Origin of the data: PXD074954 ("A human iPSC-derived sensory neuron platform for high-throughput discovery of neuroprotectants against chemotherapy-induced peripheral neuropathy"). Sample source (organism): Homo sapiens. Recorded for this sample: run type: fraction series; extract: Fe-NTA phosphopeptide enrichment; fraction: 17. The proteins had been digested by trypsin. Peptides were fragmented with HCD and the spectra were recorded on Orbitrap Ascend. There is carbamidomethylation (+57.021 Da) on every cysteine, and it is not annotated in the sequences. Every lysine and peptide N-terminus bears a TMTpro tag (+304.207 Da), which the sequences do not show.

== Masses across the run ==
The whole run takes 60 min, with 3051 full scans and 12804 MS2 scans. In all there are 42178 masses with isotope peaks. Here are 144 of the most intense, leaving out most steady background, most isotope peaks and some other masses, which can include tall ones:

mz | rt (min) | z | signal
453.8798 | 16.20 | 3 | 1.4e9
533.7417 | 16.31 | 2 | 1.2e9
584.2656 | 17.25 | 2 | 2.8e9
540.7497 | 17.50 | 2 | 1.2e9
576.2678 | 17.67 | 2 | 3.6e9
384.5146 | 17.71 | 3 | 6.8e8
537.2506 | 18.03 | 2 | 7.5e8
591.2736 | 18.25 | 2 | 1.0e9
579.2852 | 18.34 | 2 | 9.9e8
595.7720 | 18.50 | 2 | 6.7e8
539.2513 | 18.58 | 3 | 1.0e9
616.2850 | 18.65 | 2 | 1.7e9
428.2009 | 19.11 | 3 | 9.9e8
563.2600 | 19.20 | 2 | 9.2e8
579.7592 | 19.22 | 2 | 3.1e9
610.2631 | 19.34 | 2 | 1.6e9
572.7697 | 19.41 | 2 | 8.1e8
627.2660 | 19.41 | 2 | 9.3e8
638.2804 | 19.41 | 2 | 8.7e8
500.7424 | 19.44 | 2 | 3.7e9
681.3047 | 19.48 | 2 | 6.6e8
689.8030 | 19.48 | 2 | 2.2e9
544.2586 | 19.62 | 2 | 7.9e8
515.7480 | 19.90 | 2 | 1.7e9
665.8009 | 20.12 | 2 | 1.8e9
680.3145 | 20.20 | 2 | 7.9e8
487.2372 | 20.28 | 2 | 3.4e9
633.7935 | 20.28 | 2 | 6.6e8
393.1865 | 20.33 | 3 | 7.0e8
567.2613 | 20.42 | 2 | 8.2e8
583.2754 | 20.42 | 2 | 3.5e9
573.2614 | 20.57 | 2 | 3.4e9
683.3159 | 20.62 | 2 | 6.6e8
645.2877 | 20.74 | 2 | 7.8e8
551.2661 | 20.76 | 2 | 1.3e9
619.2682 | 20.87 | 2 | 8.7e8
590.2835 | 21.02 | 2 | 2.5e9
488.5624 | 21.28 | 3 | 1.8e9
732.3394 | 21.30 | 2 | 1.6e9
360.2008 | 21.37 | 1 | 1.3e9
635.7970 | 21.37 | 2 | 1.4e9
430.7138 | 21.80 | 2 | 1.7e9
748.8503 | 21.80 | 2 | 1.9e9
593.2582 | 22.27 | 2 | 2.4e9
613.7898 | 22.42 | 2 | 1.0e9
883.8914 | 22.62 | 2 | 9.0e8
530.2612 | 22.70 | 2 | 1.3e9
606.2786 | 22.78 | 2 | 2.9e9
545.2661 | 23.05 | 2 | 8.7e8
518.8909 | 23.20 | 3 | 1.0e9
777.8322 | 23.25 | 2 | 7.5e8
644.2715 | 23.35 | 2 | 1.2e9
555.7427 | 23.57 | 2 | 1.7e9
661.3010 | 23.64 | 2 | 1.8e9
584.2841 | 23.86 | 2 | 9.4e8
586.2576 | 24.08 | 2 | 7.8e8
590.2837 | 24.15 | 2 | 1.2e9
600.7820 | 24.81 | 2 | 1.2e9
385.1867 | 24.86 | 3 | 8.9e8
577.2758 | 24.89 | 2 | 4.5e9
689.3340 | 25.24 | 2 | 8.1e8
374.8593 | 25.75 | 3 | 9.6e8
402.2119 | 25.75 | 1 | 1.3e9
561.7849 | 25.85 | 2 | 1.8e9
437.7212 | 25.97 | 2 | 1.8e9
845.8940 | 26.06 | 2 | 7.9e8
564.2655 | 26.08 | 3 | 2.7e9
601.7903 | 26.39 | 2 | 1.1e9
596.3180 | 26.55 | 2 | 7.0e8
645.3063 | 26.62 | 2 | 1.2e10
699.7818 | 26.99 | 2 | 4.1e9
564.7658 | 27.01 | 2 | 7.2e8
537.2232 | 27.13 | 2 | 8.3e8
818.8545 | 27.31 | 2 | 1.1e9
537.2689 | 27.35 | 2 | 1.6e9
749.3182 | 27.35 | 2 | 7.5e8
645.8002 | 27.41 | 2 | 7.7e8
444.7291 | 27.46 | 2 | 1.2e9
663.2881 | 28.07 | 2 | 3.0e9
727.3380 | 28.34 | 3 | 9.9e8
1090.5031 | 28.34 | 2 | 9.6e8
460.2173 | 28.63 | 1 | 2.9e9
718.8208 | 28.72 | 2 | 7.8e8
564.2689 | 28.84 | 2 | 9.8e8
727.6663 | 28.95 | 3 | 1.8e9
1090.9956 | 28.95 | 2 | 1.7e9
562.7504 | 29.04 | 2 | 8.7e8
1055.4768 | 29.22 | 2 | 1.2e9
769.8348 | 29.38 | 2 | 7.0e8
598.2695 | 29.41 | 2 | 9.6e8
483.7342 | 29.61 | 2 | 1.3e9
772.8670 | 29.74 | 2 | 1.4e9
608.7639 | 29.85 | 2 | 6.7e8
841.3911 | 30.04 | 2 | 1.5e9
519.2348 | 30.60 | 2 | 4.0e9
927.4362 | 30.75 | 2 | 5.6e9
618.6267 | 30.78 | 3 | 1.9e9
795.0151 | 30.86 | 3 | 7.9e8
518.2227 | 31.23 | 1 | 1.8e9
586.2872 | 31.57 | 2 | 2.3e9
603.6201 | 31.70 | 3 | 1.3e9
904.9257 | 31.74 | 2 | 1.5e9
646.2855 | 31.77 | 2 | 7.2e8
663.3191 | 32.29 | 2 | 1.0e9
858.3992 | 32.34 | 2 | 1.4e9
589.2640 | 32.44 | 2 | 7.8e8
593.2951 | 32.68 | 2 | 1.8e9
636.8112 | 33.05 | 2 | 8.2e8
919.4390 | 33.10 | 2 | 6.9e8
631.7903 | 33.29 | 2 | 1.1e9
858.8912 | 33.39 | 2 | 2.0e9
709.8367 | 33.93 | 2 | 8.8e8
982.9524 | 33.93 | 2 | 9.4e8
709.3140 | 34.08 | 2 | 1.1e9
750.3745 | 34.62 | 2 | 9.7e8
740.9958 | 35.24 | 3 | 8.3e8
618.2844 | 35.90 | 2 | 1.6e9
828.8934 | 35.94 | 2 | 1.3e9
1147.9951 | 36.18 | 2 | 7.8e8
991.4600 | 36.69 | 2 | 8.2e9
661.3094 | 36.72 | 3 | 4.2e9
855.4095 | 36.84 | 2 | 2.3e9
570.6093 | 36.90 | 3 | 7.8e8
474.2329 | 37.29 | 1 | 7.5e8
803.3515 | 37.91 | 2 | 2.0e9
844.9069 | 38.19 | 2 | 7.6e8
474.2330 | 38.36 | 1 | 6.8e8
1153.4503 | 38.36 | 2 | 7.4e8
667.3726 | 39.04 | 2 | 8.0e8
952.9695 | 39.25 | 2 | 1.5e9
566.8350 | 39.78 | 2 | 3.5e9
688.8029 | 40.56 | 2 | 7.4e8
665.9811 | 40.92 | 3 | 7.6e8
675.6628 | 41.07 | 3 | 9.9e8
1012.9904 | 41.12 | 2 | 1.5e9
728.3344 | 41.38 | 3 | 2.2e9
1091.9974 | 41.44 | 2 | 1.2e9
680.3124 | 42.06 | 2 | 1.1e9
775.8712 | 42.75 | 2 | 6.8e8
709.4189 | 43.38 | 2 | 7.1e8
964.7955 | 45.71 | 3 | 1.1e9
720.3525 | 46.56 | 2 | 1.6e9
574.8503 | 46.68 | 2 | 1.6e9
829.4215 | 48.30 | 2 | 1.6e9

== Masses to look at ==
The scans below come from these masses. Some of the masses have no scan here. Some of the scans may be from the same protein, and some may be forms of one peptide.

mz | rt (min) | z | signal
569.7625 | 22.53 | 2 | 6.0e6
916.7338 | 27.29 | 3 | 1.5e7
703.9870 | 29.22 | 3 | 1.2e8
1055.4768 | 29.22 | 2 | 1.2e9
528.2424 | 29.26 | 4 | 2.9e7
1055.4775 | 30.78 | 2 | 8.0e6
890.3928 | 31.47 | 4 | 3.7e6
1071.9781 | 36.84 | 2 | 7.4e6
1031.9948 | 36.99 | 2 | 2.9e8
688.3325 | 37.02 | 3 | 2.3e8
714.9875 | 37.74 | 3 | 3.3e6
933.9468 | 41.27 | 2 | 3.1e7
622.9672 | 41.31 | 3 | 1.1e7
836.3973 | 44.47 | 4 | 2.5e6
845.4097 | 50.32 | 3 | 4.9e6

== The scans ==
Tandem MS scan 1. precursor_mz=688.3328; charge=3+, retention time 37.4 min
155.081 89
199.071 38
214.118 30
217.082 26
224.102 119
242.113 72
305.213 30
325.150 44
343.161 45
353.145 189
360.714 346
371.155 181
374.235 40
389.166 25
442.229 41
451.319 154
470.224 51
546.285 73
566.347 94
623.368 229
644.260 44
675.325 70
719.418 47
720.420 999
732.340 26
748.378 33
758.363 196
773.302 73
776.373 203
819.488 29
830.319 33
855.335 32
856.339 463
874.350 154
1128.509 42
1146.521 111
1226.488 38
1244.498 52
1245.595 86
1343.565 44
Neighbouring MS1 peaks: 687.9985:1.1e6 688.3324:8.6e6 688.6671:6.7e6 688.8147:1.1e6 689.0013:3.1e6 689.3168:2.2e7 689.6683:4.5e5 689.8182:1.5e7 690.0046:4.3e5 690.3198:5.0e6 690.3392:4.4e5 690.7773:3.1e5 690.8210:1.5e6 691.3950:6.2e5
Best match: S(+79.97)GDETPGSEVPGDK [99%]
Peak identities: y1 451.319, y2 566.347, y3 623.368, y4 720.420, y4++ 360.714, y5 819.488, b3 644.260, b4 773.302, b5 874.350, b9 1244.498, b10 1343.565, b3-H3PO4 546.285, b4-H3PO4 675.325, b5-H3PO4 776.373, b5-H2O 856.339, b9-H3PO4 1146.521, b9-H2O 1226.488, b10-H3PO4 1245.595, internal PG 155.081, internal SE-H2O 199.071, internal SE 217.082, internal PGS-H2O 224.102, internal PGS 242.113, internal TPGS 343.161, internal PGSE 371.155, internal PGSEV 470.224, tag ion 305.213

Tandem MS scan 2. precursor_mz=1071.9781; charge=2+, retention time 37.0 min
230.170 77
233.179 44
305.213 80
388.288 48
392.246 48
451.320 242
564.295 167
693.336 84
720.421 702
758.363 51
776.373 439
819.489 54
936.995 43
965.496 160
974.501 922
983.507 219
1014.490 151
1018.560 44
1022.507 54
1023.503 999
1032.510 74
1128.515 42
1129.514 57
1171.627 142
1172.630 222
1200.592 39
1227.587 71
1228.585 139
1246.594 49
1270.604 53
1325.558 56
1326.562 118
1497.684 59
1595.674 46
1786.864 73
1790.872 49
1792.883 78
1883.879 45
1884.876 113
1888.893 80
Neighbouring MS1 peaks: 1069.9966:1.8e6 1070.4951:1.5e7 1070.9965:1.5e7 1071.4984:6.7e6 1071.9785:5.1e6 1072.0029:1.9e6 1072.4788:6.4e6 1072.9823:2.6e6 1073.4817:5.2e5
Against scan 1, this peptide measures about 79.97 Da heavier. The peaks in common include that scan's y1, y4 and y5.
Best match: SGDET(+79.97)PGS(+79.97)EVPGDK [99%]
Peak identities: y1 451.320, y4 720.421, y5 819.489, b1 392.246, b3 564.295, b4 693.336, y9-H3PO4 1171.627, b5-H3PO4 776.373, b10-H3PO4 1325.558, tag ion 305.213

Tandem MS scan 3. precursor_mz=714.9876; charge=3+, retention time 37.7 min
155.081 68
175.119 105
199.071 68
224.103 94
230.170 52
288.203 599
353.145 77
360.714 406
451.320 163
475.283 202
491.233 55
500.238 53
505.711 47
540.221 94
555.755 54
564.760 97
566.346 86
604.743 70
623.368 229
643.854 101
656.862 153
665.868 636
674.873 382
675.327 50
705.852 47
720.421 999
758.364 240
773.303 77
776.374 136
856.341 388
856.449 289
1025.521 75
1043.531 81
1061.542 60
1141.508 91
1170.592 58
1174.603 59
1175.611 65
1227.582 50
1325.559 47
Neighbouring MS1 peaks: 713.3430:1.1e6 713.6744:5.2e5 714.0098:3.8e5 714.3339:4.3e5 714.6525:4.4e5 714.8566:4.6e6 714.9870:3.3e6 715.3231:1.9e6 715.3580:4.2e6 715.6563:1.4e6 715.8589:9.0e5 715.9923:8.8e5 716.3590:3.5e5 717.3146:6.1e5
Relative to scan 1, the neutral mass is about 79.96 Da heavier. Shared peaks include scan 1's b4, y1, y2, y3, y4 and y4++.
Best match: S(+79.97)GDET(+79.97)PGSEVPGDK [70%]; alternatively S(+79.97)GDETPGS(+79.97)EVPGDK [15%]
Too few site-determining ions to place the modification firmly.
Peak identities under the best match: y1 451.320, y2 566.346, y3 623.368, y4 720.421, y4++ 360.714, b4 773.303, b4-H3PO4 675.327, b5-H3PO4 856.341, b10-H3PO4 1325.559

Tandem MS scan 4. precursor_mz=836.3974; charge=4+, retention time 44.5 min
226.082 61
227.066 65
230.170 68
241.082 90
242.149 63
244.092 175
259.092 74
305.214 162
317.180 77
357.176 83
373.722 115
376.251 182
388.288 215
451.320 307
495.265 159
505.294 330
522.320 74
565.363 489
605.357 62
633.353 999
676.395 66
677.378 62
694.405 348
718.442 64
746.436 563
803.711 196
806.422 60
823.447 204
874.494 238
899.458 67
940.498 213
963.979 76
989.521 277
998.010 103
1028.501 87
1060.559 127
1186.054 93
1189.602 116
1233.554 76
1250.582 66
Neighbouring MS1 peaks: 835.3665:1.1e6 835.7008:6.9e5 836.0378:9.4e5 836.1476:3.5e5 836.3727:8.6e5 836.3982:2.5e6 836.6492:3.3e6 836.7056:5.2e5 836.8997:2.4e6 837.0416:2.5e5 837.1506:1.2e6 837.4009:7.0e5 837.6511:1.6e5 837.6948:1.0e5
Best match: AEQLQDAEEEKDDS(+79.97)NEEENK [99%]
Peak identities: y1 451.320, y2 565.363, y3 694.405, y4 823.447, b1 376.251, b2 505.294, b3 633.353, b4 746.436, b5 874.494, b6 989.521, b7 1060.559, b8 1189.602, b11++ 940.498, b12++ 998.010, y3-H2O 676.395, y3-NH3 677.378, y4-NH3 806.422, y8-H3PO4 1250.582, y10-H3PO4++ 899.458, y11-H3PO4++ 963.979, y12-H3PO4++ 1028.501, y15-H3PO4++ 1186.054, a3 605.357, a4 718.442, internal EE-H2O 241.082, internal QL 242.149, internal QD 244.092, internal EE 259.092, internal LQD 357.176, tag ion 305.214

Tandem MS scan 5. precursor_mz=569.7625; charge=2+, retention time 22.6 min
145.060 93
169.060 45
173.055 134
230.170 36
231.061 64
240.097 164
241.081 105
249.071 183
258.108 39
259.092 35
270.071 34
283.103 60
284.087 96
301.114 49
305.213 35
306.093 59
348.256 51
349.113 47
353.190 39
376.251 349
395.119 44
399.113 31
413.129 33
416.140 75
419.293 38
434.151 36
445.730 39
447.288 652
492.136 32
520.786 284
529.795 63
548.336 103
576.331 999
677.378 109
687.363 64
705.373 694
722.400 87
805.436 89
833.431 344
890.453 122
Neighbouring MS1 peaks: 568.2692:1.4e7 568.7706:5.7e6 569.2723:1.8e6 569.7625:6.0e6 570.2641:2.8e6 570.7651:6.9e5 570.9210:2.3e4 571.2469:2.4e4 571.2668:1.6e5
Best match: AAEEQGDD [99%]
Peak identities: y2 249.071, y3 306.093, y4 434.151, b1 376.251, b2 447.288, b3 576.331, b4 705.373, b5 833.431, b6 890.453, y2-H2O 231.061, y4-H2O 416.140, b4-H2O 687.363, a1 348.256, a2 419.293, a3 548.336, a4 677.378, a5 805.436, internal GD-CO 145.060, internal GD 173.055, internal EQ-H2O 240.097, internal EE-H2O 241.081, internal EQ 258.108, internal EE 259.092, internal QGD 301.114, tag ion 305.213

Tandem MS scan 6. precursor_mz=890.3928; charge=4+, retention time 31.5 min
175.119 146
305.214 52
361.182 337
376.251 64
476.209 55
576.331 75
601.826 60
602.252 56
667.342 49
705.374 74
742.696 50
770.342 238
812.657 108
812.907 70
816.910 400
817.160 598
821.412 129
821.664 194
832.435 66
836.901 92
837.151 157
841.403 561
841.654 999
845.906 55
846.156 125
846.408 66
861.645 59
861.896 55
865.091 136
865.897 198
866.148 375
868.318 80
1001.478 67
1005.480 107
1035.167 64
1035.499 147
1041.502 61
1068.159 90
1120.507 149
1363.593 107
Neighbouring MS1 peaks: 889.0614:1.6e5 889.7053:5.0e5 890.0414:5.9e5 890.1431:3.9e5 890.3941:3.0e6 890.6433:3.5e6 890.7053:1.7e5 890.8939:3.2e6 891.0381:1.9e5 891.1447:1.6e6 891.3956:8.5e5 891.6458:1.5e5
Relative to scan 5, the neutral mass is about 2420.03 Da heavier. Shared peaks include that scan's b1, b3 and b4.
Best match: AAEEQGDDQDS(+79.97)EKS(+79.97)KPAGS(+79.97)DGER [95%]
Peak identities: y1 175.119, y3 361.182, y4 476.209, y8 868.318, b1 376.251, b3 576.331, b4 705.374, b7 1005.480, b8 1120.507, b10 1363.593, y6-H3PO4 602.252, y8-H3PO4 770.342, y9-H3PO4++ 601.826, parent-H3PO4++++ 865.897, tag ion 305.214, parent-H3PO4++++ isotope 866.148

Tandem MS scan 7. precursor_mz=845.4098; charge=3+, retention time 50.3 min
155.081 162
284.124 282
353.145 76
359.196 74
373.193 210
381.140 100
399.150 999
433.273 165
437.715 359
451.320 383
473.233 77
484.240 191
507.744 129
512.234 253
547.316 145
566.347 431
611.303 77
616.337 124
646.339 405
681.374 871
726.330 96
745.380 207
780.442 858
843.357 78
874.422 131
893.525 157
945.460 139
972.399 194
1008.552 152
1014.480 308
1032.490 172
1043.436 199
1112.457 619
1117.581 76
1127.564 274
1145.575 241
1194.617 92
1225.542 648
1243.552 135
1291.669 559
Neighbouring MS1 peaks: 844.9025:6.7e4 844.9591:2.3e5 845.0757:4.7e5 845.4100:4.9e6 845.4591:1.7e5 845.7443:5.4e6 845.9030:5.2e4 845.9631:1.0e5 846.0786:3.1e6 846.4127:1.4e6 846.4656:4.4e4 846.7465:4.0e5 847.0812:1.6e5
Best match: QNS(+79.97)EEASLPGEDIVDDK [99%]
Peak identities: y1 451.320, y2 566.347, y3 681.374, y4 780.442, y5 893.525, y6 1008.552, y8 1194.617, y9 1291.669, y9++ 646.339, b1 433.273, b2 547.316, b4 843.357, b5 972.399, b6 1043.436, b8 1243.552, b3-H3PO4 616.337, b4-H3PO4 745.380, b5-H3PO4 874.422, b6-H3PO4 945.460, b7-H3PO4 1032.490, b7-H2O 1112.457, b8-H3PO4 1145.575, b8-H2O 1225.542, internal PG 155.081, internal PGE 284.124, internal PGED 399.150, internal PGEDI 512.234, internal PGEDIV 611.303

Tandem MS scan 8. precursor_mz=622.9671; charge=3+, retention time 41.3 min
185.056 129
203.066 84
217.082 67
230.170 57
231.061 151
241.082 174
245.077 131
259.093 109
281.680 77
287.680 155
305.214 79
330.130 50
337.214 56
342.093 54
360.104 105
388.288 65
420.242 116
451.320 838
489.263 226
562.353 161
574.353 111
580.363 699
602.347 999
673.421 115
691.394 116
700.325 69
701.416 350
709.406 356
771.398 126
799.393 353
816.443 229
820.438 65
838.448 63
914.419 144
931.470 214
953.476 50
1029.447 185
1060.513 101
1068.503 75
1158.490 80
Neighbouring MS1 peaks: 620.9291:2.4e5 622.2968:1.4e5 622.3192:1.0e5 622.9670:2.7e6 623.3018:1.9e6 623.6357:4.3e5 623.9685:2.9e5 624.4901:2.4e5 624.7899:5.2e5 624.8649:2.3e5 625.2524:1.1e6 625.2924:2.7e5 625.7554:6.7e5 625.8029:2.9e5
Best match: DS(+79.97)LVDDEEEK [99%]
Peak identities: y1 451.320, y2 580.363, y3 709.406, y4 838.448, y5 953.476, y6 1068.503, b1 420.242, b3 700.325, b4 799.393, b5 914.419, b6 1029.447, b7 1158.490, y2-H2O 562.353, y2-H2O++ 281.680, y3-H2O 691.394, y4-H2O 820.438, b2-H3PO4 489.263, b3-H3PO4 602.347, b4-H3PO4 701.416, b5-H3PO4 816.443, b6-H3PO4 931.470, b7-H3PO4 1060.513, a4 771.398, internal DD-CO 203.066, internal DE-CO 217.082, internal DD 231.061, internal EE-H2O 241.082, internal DE 245.077, internal EE 259.093, internal VDD 330.130, internal DDE-H2O 342.093, internal DDE 360.104, tag ion 305.214

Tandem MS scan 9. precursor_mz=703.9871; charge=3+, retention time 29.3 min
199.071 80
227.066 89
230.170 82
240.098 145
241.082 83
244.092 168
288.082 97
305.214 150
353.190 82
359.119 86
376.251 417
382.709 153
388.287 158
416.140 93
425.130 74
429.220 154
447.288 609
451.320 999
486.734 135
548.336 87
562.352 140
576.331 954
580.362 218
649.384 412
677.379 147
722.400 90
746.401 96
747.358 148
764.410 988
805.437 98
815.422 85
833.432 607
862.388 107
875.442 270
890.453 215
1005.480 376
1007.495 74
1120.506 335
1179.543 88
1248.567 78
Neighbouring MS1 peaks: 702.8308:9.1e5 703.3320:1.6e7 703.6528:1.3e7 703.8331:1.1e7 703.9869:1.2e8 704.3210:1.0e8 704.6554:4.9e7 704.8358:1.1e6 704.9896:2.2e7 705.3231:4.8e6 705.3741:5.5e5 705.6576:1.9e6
Relative to scan 6, the neutral mass is about 1448.60 Da lighter. Recurring here: that scan's b1, b3, b7 and b8.
Best match: AAEEQGDDQDS(+79.97)EK [99%]
Peak identities: y1 451.320, y2 580.362, y3 747.358, y4 862.388, b1 376.251, b2 447.288, b3 576.331, b5 833.432, b6 890.453, b7 1005.480, b8 1120.506, b9 1248.567, y2-H2O 562.352, y3-H3PO4 649.384, y4-H3PO4 764.410, y4-H3PO4++ 382.709, y6-H3PO4 1007.495, y8-H3PO4 1179.543, b5-H2O 815.422, a3 548.336, a5 805.437, internal DQ 244.092, internal GDD 288.082, internal DDQ 359.119, internal QGDD 416.140, tag ion 305.214

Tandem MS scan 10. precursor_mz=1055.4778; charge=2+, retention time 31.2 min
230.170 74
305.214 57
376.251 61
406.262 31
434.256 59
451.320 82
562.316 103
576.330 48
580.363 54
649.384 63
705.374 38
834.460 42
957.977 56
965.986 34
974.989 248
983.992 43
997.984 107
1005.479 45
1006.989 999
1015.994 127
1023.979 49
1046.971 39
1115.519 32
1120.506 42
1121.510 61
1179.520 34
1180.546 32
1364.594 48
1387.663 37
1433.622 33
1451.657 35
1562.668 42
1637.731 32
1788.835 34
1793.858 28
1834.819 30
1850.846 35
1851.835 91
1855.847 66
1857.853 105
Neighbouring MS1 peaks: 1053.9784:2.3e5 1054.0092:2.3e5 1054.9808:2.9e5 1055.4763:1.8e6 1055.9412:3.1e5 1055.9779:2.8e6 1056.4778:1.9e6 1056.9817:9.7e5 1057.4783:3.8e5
The same neutral mass as scan 9, in a different charge state, but 2 min later. The peaks in common include scan 9's b1, b3, b7, b8, y1 and y2.
Best match: AAEEQGDDQDS(+79.97)EK [90%]
Peak identities: y1 451.320, y2 580.363, b1 376.251, b3 576.330, b4 705.374, b7 1005.479, b8 1120.506, y3-H3PO4 649.384, parent-NH3++ 1046.971, tag ion 305.214

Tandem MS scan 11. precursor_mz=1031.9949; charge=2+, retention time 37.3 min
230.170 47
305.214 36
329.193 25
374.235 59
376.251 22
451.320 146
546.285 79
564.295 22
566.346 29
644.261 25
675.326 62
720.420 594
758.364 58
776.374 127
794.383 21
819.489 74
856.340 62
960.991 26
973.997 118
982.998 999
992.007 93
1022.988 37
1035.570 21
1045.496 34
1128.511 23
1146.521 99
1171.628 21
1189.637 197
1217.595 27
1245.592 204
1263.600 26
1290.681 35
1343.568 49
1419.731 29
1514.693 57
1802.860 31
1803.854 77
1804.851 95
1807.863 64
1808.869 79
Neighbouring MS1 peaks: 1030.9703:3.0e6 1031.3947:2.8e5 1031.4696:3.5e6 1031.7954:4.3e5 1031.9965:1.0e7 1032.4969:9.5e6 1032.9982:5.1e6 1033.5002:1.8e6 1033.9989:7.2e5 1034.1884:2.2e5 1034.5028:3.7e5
Same neutral mass as scan 1, in a different charge state and at about the same time. Recurring here: scan 1's b3, b10, y1, y2, y4 and y5.
Best match: S(+79.97)GDETPGSEVPGDK [99%]
Peak identities: y1 451.320, y2 566.346, y4 720.420, y5 819.489, y7 1035.570, y9 1189.637, y10 1290.681, y11 1419.731, b3 644.261, b10 1343.568, y9-H2O 1171.628, b3-H3PO4 546.285, b4-H3PO4 675.326, b5-H3PO4 776.374, b5-H2O 856.340, b9-H3PO4 1146.521, b10-H3PO4 1245.592, b13-H3PO4 1514.693, parent-H3PO4++ 982.998, parent-H2O++ 1022.988, tag ion 305.214

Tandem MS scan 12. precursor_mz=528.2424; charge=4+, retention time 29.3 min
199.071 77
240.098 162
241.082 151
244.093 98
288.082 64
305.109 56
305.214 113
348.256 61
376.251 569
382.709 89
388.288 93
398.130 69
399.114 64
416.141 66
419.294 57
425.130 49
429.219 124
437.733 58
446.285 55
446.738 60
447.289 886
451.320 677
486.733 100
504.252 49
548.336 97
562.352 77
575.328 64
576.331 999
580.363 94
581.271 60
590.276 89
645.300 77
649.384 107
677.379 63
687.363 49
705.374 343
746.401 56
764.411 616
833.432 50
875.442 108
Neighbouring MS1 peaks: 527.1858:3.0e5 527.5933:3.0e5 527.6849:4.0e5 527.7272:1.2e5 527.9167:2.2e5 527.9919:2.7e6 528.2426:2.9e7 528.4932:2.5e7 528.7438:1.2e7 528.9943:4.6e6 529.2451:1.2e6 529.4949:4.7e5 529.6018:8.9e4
The same neutral mass as scan 10, in a different charge state, but 2 min earlier. The peaks in common include scan 10's b1, b3, b4, y1 and y2.
Best match: AAEEQGDDQDS(+79.97)EK [99%]
Peak identities: y1 451.320, y2 580.363, b1 376.251, b2 447.289, b3 576.331, b4 705.374, b5 833.432, y2-H2O 562.352, y3-H3PO4 649.384, y4-H3PO4 764.411, y4-H3PO4++ 382.709, y5-H3PO4++ 446.738, y6-H3PO4++ 504.252, y8-H3PO4++ 590.276, b4-H2O 687.363, a1 348.256, a2 419.294, a3 548.336, a4 677.379, internal DQ 244.093, internal GDD 288.082, internal QGDD 416.141, tag ion 305.214

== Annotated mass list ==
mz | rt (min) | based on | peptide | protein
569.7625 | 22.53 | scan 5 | AAEEQGDD | HNRNPUL2
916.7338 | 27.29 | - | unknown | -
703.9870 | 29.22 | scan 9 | AAEEQGDDQDS(+79.97)EK | HNRNPUL2
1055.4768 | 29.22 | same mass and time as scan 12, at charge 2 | AAEEQGDDQDS(+79.97)EK | HNRNPUL2
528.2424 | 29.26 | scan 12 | AAEEQGDDQDS(+79.97)EK | HNRNPUL2
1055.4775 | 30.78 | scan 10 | AAEEQGDDQDS(+79.97)EK | HNRNPUL2
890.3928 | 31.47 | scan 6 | AAEEQGDDQDS(+79.97)EKS(+79.97)KPAGS(+79.97)DGER | HNRNPUL2
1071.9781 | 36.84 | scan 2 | SGDET(+79.97)PGS(+79.97)EVPGDK | HNRNPUL2
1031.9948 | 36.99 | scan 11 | S(+79.97)GDETPGSEVPGDK | HNRNPUL2
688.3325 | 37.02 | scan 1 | S(+79.97)GDETPGSEVPGDK | HNRNPUL2
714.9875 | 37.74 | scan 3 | S(+79.97)GDET(+79.97)PGSEVPGDK (site uncertain) | HNRNPUL2
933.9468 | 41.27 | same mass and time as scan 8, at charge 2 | DS(+79.97)LVDDEEEK | TMX4
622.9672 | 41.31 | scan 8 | DS(+79.97)LVDDEEEK | TMX4
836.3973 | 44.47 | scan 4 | AEQLQDAEEEKDDS(+79.97)NEEENK | TMX4
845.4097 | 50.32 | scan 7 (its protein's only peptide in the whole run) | QNS(+79.97)EEASLPGEDIVDDK | KCNQ2 (rests on one peptide)

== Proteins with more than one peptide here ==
- Scans 1, 2, 3, 5, 6, 9, 10, 11 and 12: 4 peptides of Heterogeneous nuclear ribonucleoprotein U-like protein 2 (HNRNPUL2, Q1KMD3). These scans cover residues 161-197 of its 747 residues.
- Scans 4 and 8: 2 peptides of Thioredoxin-related transmembrane protein 4 (TMX4, Q9H1E5). These scans cover residues 238-267 of its 349 residues.